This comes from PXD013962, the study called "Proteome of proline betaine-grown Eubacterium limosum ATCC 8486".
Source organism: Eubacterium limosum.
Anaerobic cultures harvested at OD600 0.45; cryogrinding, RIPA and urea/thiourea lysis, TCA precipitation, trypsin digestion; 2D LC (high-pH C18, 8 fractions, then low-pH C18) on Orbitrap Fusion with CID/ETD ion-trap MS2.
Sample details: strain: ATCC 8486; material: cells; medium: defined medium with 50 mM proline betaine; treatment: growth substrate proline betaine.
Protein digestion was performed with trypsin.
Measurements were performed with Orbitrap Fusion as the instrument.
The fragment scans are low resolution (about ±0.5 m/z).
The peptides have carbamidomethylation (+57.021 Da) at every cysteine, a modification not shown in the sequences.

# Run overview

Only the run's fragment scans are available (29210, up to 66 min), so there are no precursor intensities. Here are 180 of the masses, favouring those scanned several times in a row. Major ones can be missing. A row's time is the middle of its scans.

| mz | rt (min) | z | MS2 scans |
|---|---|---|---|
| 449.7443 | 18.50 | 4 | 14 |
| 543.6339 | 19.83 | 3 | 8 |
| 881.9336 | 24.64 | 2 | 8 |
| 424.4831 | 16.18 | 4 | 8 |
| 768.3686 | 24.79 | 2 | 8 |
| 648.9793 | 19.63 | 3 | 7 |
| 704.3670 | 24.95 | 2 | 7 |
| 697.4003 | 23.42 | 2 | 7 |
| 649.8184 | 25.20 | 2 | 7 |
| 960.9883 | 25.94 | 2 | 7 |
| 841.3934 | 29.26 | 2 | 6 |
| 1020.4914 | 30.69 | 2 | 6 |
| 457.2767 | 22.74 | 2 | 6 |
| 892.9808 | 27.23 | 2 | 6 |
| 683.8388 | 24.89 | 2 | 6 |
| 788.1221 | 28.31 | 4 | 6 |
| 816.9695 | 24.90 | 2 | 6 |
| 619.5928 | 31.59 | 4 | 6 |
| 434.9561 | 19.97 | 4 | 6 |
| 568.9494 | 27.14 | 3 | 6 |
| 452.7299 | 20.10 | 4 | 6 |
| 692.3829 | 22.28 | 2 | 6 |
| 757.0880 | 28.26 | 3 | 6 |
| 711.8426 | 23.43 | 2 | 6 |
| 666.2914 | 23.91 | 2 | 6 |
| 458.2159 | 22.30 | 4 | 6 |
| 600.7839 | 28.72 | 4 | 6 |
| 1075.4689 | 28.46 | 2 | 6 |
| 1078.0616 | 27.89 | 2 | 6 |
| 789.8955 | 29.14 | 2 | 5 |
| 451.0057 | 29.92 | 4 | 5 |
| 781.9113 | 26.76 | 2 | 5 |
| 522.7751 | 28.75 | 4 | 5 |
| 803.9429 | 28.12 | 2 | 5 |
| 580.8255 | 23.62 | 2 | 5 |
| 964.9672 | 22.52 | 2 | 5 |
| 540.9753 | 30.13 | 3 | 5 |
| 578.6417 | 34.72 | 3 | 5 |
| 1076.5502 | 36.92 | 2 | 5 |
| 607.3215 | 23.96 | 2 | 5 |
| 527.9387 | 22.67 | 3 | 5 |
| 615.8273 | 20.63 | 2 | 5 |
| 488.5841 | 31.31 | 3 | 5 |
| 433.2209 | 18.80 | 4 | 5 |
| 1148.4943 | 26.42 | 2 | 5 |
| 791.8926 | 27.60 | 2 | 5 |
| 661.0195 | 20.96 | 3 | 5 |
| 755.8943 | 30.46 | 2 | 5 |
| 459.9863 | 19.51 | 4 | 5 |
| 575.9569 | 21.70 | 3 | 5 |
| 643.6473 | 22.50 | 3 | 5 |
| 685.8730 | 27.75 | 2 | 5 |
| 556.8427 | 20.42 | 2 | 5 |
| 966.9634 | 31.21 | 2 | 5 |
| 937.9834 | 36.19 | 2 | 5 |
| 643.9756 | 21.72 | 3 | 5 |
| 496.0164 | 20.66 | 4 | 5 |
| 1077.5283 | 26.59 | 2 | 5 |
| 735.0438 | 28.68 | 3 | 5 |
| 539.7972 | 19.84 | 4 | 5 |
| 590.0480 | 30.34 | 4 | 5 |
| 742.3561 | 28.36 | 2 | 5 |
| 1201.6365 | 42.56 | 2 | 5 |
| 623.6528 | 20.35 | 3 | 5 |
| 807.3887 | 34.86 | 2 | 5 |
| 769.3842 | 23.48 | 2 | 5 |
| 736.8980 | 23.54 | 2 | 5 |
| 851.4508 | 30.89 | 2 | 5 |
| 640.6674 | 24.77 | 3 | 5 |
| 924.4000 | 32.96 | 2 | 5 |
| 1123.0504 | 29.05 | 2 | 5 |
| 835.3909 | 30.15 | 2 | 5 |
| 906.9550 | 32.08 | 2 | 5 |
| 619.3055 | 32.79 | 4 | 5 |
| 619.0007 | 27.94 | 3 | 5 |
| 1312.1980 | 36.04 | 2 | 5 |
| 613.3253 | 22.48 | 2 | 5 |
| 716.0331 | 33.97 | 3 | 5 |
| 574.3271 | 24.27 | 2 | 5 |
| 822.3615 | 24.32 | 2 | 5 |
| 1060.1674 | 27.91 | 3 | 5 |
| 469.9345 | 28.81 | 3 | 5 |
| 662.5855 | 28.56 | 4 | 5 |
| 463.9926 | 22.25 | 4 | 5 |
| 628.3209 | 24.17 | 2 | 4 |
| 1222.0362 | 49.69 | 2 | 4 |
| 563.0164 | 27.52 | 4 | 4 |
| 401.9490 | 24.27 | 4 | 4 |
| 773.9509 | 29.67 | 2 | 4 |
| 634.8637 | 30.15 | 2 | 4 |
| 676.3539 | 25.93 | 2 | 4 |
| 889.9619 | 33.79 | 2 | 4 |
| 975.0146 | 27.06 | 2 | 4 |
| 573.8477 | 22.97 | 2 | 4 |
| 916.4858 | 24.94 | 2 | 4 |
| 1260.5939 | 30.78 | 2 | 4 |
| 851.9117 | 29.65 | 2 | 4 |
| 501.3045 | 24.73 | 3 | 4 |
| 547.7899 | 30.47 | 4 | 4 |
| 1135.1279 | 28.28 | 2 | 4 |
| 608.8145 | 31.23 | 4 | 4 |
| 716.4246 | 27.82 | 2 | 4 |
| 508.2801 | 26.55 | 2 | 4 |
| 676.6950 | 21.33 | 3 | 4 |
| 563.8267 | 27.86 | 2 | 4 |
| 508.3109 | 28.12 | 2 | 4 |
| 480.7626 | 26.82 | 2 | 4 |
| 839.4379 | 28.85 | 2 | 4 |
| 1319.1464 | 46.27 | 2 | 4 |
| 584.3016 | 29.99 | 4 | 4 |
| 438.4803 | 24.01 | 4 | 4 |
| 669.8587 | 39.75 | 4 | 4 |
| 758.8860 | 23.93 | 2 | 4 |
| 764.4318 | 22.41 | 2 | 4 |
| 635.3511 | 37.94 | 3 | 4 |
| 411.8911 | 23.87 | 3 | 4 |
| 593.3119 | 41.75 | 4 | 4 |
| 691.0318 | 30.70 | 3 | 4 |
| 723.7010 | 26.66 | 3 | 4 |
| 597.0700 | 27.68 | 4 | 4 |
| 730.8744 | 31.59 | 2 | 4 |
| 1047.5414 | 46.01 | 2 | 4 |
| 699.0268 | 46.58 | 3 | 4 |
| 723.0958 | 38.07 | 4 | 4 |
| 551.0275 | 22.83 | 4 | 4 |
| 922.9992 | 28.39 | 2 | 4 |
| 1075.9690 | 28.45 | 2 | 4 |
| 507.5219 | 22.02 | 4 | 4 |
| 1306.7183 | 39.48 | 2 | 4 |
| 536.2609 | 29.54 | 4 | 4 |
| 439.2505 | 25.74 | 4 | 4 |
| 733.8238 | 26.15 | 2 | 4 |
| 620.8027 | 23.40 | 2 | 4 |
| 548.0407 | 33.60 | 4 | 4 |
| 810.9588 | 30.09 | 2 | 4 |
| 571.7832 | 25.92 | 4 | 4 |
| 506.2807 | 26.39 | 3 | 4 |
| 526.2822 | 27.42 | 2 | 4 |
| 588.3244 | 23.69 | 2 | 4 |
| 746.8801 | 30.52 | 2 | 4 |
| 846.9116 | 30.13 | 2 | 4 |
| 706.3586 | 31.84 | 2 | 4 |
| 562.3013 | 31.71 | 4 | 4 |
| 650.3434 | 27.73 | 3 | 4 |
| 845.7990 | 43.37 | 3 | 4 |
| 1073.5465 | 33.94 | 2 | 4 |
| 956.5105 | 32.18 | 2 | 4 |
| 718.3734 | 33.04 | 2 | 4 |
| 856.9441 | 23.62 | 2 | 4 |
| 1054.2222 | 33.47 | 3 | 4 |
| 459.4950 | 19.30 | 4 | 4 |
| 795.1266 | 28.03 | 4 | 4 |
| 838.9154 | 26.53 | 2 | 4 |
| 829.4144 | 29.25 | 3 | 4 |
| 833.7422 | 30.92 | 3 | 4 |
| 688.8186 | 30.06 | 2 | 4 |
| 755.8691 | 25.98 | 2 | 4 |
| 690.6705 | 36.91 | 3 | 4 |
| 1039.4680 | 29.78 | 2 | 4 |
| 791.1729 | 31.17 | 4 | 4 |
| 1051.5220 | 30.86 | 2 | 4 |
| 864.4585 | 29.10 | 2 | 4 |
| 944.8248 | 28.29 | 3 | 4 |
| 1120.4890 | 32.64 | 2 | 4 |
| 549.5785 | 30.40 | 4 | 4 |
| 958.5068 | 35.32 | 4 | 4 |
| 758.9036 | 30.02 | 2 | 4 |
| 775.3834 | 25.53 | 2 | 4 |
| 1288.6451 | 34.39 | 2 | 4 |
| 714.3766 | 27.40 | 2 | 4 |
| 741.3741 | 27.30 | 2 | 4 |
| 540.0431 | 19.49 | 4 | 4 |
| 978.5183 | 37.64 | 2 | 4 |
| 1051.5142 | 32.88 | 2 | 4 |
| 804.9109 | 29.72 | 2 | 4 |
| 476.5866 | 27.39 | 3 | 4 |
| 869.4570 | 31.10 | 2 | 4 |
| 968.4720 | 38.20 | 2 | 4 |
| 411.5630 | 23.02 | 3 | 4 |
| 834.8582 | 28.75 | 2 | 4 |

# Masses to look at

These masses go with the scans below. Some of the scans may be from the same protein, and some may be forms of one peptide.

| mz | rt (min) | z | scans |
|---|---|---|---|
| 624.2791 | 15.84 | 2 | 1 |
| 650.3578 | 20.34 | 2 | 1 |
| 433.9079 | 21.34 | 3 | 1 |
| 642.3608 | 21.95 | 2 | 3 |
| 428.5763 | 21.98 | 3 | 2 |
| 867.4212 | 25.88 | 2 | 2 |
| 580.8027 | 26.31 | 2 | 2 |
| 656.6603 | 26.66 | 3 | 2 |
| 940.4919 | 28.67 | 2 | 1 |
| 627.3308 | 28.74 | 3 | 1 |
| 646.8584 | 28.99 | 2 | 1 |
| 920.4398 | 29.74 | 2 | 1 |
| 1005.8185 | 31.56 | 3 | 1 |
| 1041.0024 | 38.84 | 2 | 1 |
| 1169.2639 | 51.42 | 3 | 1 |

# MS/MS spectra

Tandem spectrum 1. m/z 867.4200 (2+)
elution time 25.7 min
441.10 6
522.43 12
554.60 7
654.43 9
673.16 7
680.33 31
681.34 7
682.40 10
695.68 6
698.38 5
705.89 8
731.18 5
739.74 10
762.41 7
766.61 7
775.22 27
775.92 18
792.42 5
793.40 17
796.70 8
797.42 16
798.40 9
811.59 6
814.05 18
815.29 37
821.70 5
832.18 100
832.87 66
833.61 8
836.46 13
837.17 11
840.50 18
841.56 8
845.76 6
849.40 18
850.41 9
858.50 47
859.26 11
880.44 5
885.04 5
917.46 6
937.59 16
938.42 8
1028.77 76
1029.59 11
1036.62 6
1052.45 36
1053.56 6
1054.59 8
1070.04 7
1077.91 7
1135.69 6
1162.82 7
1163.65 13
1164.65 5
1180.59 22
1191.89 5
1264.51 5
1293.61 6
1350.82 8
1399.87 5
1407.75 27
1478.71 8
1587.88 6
Interpreted peaks: 522.43 -> y4+ | 654.43 -> a8+ | 680.33 -> y6+ | 681.34 -> y6+ isotope | 682.40 -> b8+ | 739.74 -> y15++ | 793.40 -> y7+ | 797.42 -> b9+ | 798.40 -> b9+ isotope | 836.46 -> b10-H2O+ | 858.50 -> parent-H2O++ | 880.44 -> y8+ | 937.59 -> y9+ | 938.42 -> y9+ isotope | 1036.62 -> b12-H2O+ | 1052.45 -> y10+ | 1053.56 -> y10+ isotope | 1054.59 -> b12+ | 1180.59 -> y11+ | 1293.61 -> y12+ | 1407.75 -> y14+ | 1478.71 -> y15+ | 1587.88 -> b17+
Top candidate: IAAAGGLQDGSIGTDMEK
Assignment confidence: 99%
Protein: phosphoenolpyruvate--glycerone phosphotransferase (dhaM, A0A0U3FW06)

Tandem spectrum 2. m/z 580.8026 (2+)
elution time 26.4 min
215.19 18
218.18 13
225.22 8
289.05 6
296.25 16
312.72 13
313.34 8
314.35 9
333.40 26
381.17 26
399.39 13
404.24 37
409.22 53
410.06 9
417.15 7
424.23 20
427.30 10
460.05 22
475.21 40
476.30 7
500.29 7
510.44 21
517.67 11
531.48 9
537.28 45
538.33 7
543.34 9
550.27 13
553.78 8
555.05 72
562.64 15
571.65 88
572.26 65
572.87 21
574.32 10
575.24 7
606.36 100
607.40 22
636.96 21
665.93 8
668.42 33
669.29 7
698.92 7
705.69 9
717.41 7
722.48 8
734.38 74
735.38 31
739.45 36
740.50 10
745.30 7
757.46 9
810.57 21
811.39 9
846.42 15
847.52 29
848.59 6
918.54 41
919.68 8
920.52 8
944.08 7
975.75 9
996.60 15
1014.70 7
Interpreted peaks: 215.19 -> a2+ | 218.18 -> y2+ | 225.22 -> b2-H2O+ | 296.25 -> b3-H2O+ | 314.35 -> b3+ | 399.39 -> a4+ | 404.24 -> y4+ | 409.22 -> b4-H2O+ | 410.06 -> b4-H2O+ isotope | 424.23 -> y8++ | 427.30 -> b4+ | 460.05 -> y9++ | 475.21 -> y5+ | 476.30 -> y5+ isotope | 571.65 -> parent-H2O++ | 606.36 -> y6+ | 607.40 -> y6+ isotope | 668.42 -> b6-H2O+ | 717.41 -> y7-NH3+ | 734.38 -> y7+ | 735.38 -> y7+ isotope | 739.45 -> b7-H2O+ | 740.50 -> b7-H2O+ isotope | 757.46 -> b7+ | 847.52 -> y8+ | 848.59 -> y8+ isotope | 918.54 -> y9+ | 919.68 -> y9+ isotope | 996.60 -> b10-H2O+
Top candidate: ELALQMAADAK
Assignment confidence: 99%
Protein: phosphoenolpyruvate--glycerone phosphotransferase (dhaM, A0A0U3FW06)

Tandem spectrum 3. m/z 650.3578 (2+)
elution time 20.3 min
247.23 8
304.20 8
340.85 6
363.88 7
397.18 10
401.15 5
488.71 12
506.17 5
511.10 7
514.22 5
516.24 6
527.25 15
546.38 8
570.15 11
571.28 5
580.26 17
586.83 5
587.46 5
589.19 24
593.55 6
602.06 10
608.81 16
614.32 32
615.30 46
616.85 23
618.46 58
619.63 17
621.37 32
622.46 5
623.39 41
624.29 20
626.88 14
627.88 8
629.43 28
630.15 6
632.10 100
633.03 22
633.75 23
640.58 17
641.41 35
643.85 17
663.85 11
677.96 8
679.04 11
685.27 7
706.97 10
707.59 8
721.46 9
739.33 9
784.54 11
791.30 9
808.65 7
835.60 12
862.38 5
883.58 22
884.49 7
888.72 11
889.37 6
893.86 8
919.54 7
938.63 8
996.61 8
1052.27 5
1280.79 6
Interpreted peaks: 247.23 -> b2+ | 304.20 -> b3+ | 516.24 -> b5+ | 527.25 -> y10++ | 587.46 -> a6+ | 615.30 -> b6+ | 641.41 -> parent-H2O++ | 685.27 -> y6+ | 784.54 -> y7+ | 883.58 -> y8+ | 884.49 -> y8+ isotope | 938.63 -> b9+ | 996.61 -> y9+
Top candidate: M[Oxidation]VGIVVVSHSQK
Assignment confidence: 90%
Protein: phosphoenolpyruvate--glycerone phosphotransferase (dhaM, A0A0U3FW06)

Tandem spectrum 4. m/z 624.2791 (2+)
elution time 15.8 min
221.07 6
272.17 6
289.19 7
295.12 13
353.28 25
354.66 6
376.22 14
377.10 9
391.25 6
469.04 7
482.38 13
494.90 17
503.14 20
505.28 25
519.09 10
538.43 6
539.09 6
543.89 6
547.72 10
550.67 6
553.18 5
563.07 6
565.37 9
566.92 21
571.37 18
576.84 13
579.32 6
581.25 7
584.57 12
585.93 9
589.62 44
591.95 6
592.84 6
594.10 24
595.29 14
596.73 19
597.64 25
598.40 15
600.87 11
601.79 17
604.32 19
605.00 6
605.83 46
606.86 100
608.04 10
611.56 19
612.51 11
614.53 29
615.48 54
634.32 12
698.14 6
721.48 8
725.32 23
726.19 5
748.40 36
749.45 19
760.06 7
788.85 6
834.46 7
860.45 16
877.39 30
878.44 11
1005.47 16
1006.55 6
Interpreted peaks: 272.17 -> y2-NH3+ | 289.19 -> y2+ | 353.28 -> b3-H2O+ | 376.22 -> y3+ | 505.28 -> y4+ | 615.48 -> parent-H2O++ | 634.32 -> y5+ | 725.32 -> b6-H2O+ | 726.19 -> b6-H2O+ isotope | 748.40 -> y6+ | 749.45 -> y6+ isotope | 877.39 -> y7+ | 878.44 -> y7+ isotope | 1005.47 -> y8+ | 1006.55 -> y8+ isotope
Top candidate: ELQENEESNR
Assignment confidence: 99%
Protein: HTH lysR-type domain-containing protein (B2M23_03310, A0AAC9QS31)

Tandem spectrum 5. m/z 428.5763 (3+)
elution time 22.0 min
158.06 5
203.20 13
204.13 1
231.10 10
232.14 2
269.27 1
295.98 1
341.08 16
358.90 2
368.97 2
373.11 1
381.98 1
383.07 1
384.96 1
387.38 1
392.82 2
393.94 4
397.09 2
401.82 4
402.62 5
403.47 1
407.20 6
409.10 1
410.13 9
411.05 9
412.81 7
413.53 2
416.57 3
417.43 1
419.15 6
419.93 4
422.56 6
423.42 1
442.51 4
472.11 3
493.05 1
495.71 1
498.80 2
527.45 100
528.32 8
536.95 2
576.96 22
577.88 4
Interpreted peaks: 203.20 -> a2+ | 231.10 -> b2+ | 392.82 -> y7++ | 442.51 -> y8++ | 498.80 -> y9++ | 527.45 -> y10++ | 576.96 -> y11++
Top candidate: MVGIVVVSHSQK
Assignment confidence: 90%
Protein: phosphoenolpyruvate--glycerone phosphotransferase (dhaM, A0A0U3FW06)

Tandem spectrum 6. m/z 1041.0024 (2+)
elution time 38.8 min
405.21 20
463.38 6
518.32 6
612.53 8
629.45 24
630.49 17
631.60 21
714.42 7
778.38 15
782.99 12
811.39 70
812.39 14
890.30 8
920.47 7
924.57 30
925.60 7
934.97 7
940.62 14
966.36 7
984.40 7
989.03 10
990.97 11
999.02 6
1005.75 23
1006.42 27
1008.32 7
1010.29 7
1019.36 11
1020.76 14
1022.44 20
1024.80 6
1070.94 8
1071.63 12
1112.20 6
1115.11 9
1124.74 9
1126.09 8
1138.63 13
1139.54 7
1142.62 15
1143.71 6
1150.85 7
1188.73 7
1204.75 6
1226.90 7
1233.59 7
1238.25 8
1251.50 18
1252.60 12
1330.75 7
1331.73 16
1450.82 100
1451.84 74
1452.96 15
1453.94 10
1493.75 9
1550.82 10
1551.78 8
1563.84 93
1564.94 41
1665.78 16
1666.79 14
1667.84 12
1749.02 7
Interpreted peaks: 714.42 -> y5+ | 811.39 -> y6+ | 812.39 -> y6+ isotope | 890.30 -> y15++ | 920.47 -> b9-H2O+ | 924.57 -> y7+ | 925.60 -> y7+ isotope | 940.62 -> y16++ | 1071.63 -> y8+ | 1138.63 -> b11-H2O+ | 1142.62 -> y9+ | 1143.71 -> y9+ isotope | 1330.75 -> y11+ | 1493.75 -> y12+ | 1550.82 -> y13+ | 1551.78 -> y13+ isotope | 1665.78 -> y14+ | 1666.79 -> y14+ isotope
Top candidate: LSTIN[Deamidated]GYGMAFLPYMCIK selected as M+1
Assignment confidence: 90%
Protein: HTH lysR-type domain-containing protein (B2M23_03310, A0AAC9QS31)

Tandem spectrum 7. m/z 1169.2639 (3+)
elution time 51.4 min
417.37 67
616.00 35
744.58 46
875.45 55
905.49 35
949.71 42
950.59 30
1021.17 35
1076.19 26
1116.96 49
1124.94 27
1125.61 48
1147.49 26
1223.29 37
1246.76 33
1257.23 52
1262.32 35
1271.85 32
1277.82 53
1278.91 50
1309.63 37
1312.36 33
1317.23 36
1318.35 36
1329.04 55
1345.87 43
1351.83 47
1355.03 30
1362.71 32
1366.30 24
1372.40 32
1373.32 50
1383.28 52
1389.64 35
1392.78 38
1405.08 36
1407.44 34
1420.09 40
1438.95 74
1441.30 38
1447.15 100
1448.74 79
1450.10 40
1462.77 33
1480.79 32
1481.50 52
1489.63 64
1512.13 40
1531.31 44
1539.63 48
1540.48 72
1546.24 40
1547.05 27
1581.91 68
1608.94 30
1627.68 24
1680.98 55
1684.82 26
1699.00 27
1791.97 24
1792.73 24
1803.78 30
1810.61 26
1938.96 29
Interpreted peaks: 417.37 -> y4+ | 744.58 -> y7+ | 875.45 -> y8+ | 1116.96 -> y10+ | 1124.94 -> b11+ | 1271.85 -> b12+ | 1329.04 -> b13+ | 1441.30 -> y28++ | 1539.63 -> y30++ | 1699.00 -> b17+
Top candidate: IVDTPVVEGTIFGAVEASIGSSMEQIMDVLAQAK
Assignment confidence: 90%
Protein: phosphoenolpyruvate--glycerone phosphotransferase (dhaM, A0A0U3FW06)

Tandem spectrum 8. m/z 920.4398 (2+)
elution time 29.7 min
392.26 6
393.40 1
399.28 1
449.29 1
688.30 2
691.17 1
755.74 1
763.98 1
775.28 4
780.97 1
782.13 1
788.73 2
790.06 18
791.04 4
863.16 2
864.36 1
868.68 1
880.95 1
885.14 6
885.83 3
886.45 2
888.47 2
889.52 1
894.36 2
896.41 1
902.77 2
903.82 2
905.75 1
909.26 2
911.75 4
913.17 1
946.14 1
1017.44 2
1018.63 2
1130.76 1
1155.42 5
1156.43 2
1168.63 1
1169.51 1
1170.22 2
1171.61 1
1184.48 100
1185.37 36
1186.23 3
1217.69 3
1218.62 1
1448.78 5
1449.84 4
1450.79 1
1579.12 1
Interpreted peaks: 775.28 -> y7+ | 790.06 -> y14++ | 1017.44 -> y9+ | 1018.63 -> y9+ isotope | 1217.69 -> y11+ | 1218.62 -> y11+ isotope
Top candidate: NFPTYSLEISSMASHR
Assignment confidence: 90%
Protein: HTH lysR-type domain-containing protein (B2M23_03310, A0AAC9QS31)

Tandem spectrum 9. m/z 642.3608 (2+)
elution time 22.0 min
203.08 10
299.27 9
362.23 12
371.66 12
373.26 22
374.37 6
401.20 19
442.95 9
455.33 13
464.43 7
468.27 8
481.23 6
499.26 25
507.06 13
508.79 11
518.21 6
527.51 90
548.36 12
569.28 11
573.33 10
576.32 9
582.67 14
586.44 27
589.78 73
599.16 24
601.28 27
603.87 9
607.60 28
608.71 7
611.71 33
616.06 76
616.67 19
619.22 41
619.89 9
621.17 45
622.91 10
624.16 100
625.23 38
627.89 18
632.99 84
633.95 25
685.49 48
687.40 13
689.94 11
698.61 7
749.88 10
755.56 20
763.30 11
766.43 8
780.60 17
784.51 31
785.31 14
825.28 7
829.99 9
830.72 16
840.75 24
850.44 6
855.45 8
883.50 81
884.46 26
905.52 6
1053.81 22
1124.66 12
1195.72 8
Relative to scan 3, the neutral mass is about 15.99 Da lighter. Shared peaks include that scan's y6+, y7+, y8+ and y10++.
Interpreted peaks: 203.08 -> a2+ | 362.23 -> y3+ | 373.26 -> a4+ | 401.20 -> b4+ | 481.23 -> y4-H2O+ | 499.26 -> y4+ | 527.51 -> y10++ | 569.28 -> y5-NH3+ or b11++ | 586.44 -> y5+ | 632.99 -> parent-H2O++ | 685.49 -> y6+ | 698.61 -> b7+ | 766.43 -> y7-H2O+ | 784.51 -> y7+ | 785.31 -> y7+ isotope | 883.50 -> y8+ | 884.46 -> y8+ isotope | 905.52 -> b9-NH3+ | 1053.81 -> y10+
Top candidate: MVGIVVVSHSQK
Assignment confidence: 99%
Protein: phosphoenolpyruvate--glycerone phosphotransferase (dhaM, A0A0U3FW06)

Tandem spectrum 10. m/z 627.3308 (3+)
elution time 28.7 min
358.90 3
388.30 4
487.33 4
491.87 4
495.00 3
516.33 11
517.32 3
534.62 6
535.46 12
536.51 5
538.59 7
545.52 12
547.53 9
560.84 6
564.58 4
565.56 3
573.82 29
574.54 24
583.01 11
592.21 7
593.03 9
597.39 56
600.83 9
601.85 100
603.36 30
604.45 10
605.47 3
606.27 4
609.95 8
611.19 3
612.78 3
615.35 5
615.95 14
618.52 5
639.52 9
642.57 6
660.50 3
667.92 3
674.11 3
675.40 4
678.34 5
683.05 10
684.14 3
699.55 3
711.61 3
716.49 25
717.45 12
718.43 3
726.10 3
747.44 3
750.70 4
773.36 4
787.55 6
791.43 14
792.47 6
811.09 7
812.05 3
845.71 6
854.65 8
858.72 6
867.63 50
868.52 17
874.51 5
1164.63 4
Interpreted peaks: 388.30 -> y3+ | 516.33 -> y4+ | 517.32 -> y4+ isotope | 545.52 -> y10++ | 547.53 -> b10++ | 573.82 -> b11-H2O++ | 583.01 -> b11++ | 593.03 -> y11-H2O++ | 601.85 -> y11++ | 603.36 -> y5+ | 604.45 -> y5+ isotope | 639.52 -> b12++ | 675.40 -> y12++ | 678.34 -> b6+ | 683.05 -> b13++ | 716.49 -> y6+ | 717.45 -> y6+ isotope | 726.10 -> y13++ | 773.36 -> b7-H2O+ | 787.55 -> y7+ | 791.43 -> b7+ | 792.47 -> b7+ isotope | 811.09 -> b15++ | 854.65 -> y15++ | 867.63 -> b16++ | 874.51 -> y8+ | 1164.63 -> b11+
Top candidate: TAEQTFISQSALSQQIK
Assignment confidence: 99%
Protein: HTH lysR-type domain-containing protein (B2M23_03310, A0AAC9QS31)

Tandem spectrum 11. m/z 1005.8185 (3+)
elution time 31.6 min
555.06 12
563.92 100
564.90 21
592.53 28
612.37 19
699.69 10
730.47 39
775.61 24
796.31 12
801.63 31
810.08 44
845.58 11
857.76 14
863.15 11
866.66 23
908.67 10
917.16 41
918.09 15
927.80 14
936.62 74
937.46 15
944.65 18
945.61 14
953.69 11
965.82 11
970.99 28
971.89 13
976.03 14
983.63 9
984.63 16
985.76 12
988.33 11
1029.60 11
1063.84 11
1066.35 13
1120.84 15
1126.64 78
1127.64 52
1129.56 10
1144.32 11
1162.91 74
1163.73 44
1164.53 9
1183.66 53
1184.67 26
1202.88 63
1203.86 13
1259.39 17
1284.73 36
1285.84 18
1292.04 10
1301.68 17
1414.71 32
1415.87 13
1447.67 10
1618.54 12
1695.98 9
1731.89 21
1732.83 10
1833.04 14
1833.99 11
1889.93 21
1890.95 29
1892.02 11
Interpreted peaks: 563.92 -> y11++ | 592.53 -> y12++ | 612.37 -> b5+ | 699.69 -> y14++ | 730.47 -> y7+ | 801.63 -> y16++ | 810.08 -> b14++ | 845.58 -> y8+ | 866.66 -> b15++ | 917.16 -> b16++ | 936.62 -> b17-H2O++ | 1029.60 -> y10+ | 1126.64 -> y11+ | 1127.64 -> y11+ isotope | 1129.56 -> b9+ | 1183.66 -> y12+ | 1184.67 -> y12+ isotope | 1202.88 -> y23++ | 1259.39 -> y24++ | 1284.73 -> y13+ | 1285.84 -> y13+ isotope | 1292.04 -> b24++ | 1301.68 -> b11+ | 1414.71 -> b12+ | 1415.87 -> b12+ isotope | 1731.89 -> b15+ | 1732.83 -> b15+ isotope | 1833.04 -> b16+ | 1833.99 -> b16+ isotope | 1889.93 -> b17+ | 1890.95 -> b17+ isotope
Top candidate: IEQQINCDQGDIGFITGPPSDPSLTGQK
Assignment confidence: 90%
Protein: HTH lysR-type domain-containing protein (B2M23_03310, A0AAC9QS31)

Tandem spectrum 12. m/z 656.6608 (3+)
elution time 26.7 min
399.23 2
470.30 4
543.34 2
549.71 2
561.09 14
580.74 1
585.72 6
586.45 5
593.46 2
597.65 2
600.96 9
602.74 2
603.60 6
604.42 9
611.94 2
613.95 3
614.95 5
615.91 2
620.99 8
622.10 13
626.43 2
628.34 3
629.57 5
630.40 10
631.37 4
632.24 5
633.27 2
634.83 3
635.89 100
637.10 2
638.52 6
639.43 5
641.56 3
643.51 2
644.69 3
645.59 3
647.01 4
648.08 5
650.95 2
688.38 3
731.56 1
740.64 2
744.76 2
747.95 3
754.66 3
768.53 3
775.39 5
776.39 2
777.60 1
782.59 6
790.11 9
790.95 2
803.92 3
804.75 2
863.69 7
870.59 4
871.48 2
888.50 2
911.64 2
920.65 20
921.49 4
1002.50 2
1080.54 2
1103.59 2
Interpreted peaks: 688.38 -> y6+ | 775.39 -> y7+ | 776.39 -> y7+ isotope | 790.11 -> y14++ | 863.69 -> y15++ | 888.50 -> y8+ | 920.65 -> y16++ | 1080.54 -> b9+
Top candidate: KNFPTYSLEISSMASHR
Assignment confidence: 99%
Protein: HTH lysR-type domain-containing protein (B2M23_03310, A0AAC9QS31)

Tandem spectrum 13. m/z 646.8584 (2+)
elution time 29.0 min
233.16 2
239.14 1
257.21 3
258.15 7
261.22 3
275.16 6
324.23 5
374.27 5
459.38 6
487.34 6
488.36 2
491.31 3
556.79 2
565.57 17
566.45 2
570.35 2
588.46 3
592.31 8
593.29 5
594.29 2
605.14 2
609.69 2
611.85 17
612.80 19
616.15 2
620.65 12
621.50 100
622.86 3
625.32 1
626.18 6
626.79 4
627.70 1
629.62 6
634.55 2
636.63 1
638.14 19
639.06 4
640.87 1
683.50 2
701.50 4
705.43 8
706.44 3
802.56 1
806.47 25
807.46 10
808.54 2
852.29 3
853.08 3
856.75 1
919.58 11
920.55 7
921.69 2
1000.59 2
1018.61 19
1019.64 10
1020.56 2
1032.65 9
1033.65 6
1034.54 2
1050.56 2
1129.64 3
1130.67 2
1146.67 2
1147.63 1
Interpreted peaks: 233.16 -> a2+ | 257.21 -> y2-H2O+ | 258.15 -> y2-NH3+ | 261.22 -> b2+ | 275.16 -> y2+ | 374.27 -> b3+ | 459.38 -> a4+ | 487.34 -> b4+ | 488.36 -> b4+ isotope | 491.31 -> y4+ | 565.57 -> y10++ | 570.35 -> b5-H2O+ | 588.46 -> b5+ | 592.31 -> y5+ | 638.14 -> parent-H2O++ | 683.50 -> b6-H2O+ | 701.50 -> b6+ | 705.43 -> y6+ | 706.44 -> y6+ isotope | 802.56 -> b7+ | 806.47 -> y7+ | 807.46 -> y7+ isotope | 919.58 -> y8+ | 920.55 -> y8+ isotope | 1000.59 -> b9-H2O+ | 1018.61 -> b9+ | 1019.64 -> b9+ isotope | 1032.65 -> y9+ | 1033.65 -> y9+ isotope | 1146.67 -> b10+ | 1147.63 -> b10+ isotope
Top candidate: YPLLTLTTDQK
Assignment confidence: 99%
Protein: HTH lysR-type domain-containing protein (B2M23_03310, A0AAC9QS31)

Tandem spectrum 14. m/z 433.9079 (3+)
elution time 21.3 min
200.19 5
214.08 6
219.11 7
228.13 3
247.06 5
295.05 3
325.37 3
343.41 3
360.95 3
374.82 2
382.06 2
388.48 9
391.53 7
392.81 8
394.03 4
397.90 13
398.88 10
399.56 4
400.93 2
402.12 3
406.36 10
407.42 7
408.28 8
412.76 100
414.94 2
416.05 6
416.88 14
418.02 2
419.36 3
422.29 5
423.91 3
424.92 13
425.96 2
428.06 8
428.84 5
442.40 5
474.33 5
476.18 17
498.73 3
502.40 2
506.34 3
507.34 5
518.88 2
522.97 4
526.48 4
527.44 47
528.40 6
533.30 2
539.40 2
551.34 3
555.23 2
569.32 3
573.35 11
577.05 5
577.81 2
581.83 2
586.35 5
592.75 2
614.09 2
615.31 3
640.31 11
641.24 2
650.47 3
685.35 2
Same neutral mass as scan 3, at another charge. Shared peaks include scan 3's b2+, b6+, y6+ and y10++.
Interpreted peaks: 247.06 -> b2+ | 392.81 -> y7++ | 428.06 -> parent-H2O+++ | 527.44 -> y10++ | 586.35 -> y5+ | 615.31 -> b6+ | 685.35 -> y6+
Top candidate: M[Oxidation]VGIVVVSHSQK
Assignment confidence: 99%
Protein: phosphoenolpyruvate--glycerone phosphotransferase (dhaM, A0A0U3FW06)

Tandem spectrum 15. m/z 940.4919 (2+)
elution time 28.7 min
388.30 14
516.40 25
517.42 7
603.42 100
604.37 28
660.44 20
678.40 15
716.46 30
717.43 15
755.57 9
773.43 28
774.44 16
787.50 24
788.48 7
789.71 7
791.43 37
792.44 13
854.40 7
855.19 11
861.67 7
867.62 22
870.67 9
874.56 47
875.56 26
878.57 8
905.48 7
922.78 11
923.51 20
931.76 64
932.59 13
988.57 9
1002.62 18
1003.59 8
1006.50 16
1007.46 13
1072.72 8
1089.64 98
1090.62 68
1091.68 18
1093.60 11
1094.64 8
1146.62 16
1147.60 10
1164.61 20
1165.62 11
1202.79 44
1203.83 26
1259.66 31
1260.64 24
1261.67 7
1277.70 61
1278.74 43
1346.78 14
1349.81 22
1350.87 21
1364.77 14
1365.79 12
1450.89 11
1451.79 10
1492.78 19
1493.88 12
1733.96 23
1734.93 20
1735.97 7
The same neutral mass as scan 10, at another charge and at about the same time. Shared peaks include that scan's b11+, y3+, y4+, y5+, y6+, y7+, y8+ and y15++.
Interpreted peaks: 388.30 -> y3+ | 516.40 -> y4+ | 517.42 -> y4+ isotope | 603.42 -> y5+ | 604.37 -> y5+ isotope | 660.44 -> b6-H2O+ | 678.40 -> b6+ | 716.46 -> y6+ | 717.43 -> y6+ isotope | 773.43 -> b7-H2O+ | 787.50 -> y7+ | 788.48 -> y7+ isotope | 791.43 -> b7+ | 792.44 -> b7+ isotope | 854.40 -> y15++ | 874.56 -> y8+ | 875.56 -> y8+ isotope | 878.57 -> b8+ | 931.76 -> parent-H2O++ | 988.57 -> b9-H2O+ | 1002.62 -> y9+ | 1003.59 -> y9+ isotope | 1006.50 -> b9+ | 1007.46 -> b9+ isotope | 1072.72 -> y10-NH3+ | 1089.64 -> y10+ | 1090.62 -> y10+ isotope | 1093.60 -> b10+ | 1094.64 -> b10+ isotope | 1146.62 -> b11-H2O+ | 1164.61 -> b11+ | 1165.62 -> b11+ isotope | 1202.79 -> y11+ | 1203.83 -> y11+ isotope | 1259.66 -> b12-H2O+ | 1277.70 -> b12+ | 1278.74 -> b12+ isotope | 1346.78 -> b13-H2O+ | 1349.81 -> y12+ | 1350.87 -> y12+ isotope | 1364.77 -> b13+ | 1365.79 -> b13+ isotope | 1450.89 -> y13+ | 1451.79 -> y13+ isotope | 1492.78 -> b14+ | 1493.88 -> b14+ isotope | 1733.96 -> b16+ | 1734.93 -> b16+ isotope
Top candidate: TAEQTFISQSALSQQIK
Assignment confidence: 99%
Protein: HTH lysR-type domain-containing protein (B2M23_03310, A0AAC9QS31)

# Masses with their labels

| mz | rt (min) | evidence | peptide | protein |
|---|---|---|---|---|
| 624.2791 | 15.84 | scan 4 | ELQENEESNR | HTH lysR-type domain-containing protein (A0AAC9QS31) |
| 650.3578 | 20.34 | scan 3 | M[Oxidation]VGIVVVSHSQK | dhaM |
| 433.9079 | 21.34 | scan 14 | M[Oxidation]VGIVVVSHSQK | dhaM |
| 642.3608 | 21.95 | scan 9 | MVGIVVVSHSQK | dhaM |
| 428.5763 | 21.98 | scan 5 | MVGIVVVSHSQK | dhaM |
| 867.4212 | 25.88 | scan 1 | IAAAGGLQDGSIGTDMEK | dhaM |
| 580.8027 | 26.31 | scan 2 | ELALQMAADAK | dhaM |
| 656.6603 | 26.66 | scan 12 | KNFPTYSLEISSMASHR | HTH lysR-type domain-containing protein (A0AAC9QS31) |
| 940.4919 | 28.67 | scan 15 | TAEQTFISQSALSQQIK | HTH lysR-type domain-containing protein (A0AAC9QS31) |
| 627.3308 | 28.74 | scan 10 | TAEQTFISQSALSQQIK | HTH lysR-type domain-containing protein (A0AAC9QS31) |
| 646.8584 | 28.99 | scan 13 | YPLLTLTTDQK | HTH lysR-type domain-containing protein (A0AAC9QS31) |
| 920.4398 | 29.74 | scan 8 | NFPTYSLEISSMASHR | HTH lysR-type domain-containing protein (A0AAC9QS31) |
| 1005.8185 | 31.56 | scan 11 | IEQQINCDQGDIGFITGPPSDPSLTGQK | HTH lysR-type domain-containing protein (A0AAC9QS31) |
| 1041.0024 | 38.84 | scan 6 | LSTIN[Deamidated]GYGMAFLPYMCIK selected as M+1 | HTH lysR-type domain-containing protein (A0AAC9QS31) |
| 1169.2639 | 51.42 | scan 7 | IVDTPVVEGTIFGAVEASIGSSMEQIMDVLAQAK | dhaM |

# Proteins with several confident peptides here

- Scans 1, 2, 3, 5, 7, 9 and 14: 4 peptides of phosphoenolpyruvate--glycerone phosphotransferase (dhaM, A0A0U3FW06). These scans cover residues 1-12, 19-47 and 89-122 of its 127 residues.
- Scans 4, 6, 8, 10, 11, 12, 13 and 15: 7 peptides of HTH lysR-type domain-containing protein (B2M23_03310, A0AAC9QS31). These scans cover residues 21-37, 81-90, 114-158, 186-196 and 229-246 of its 299 residues.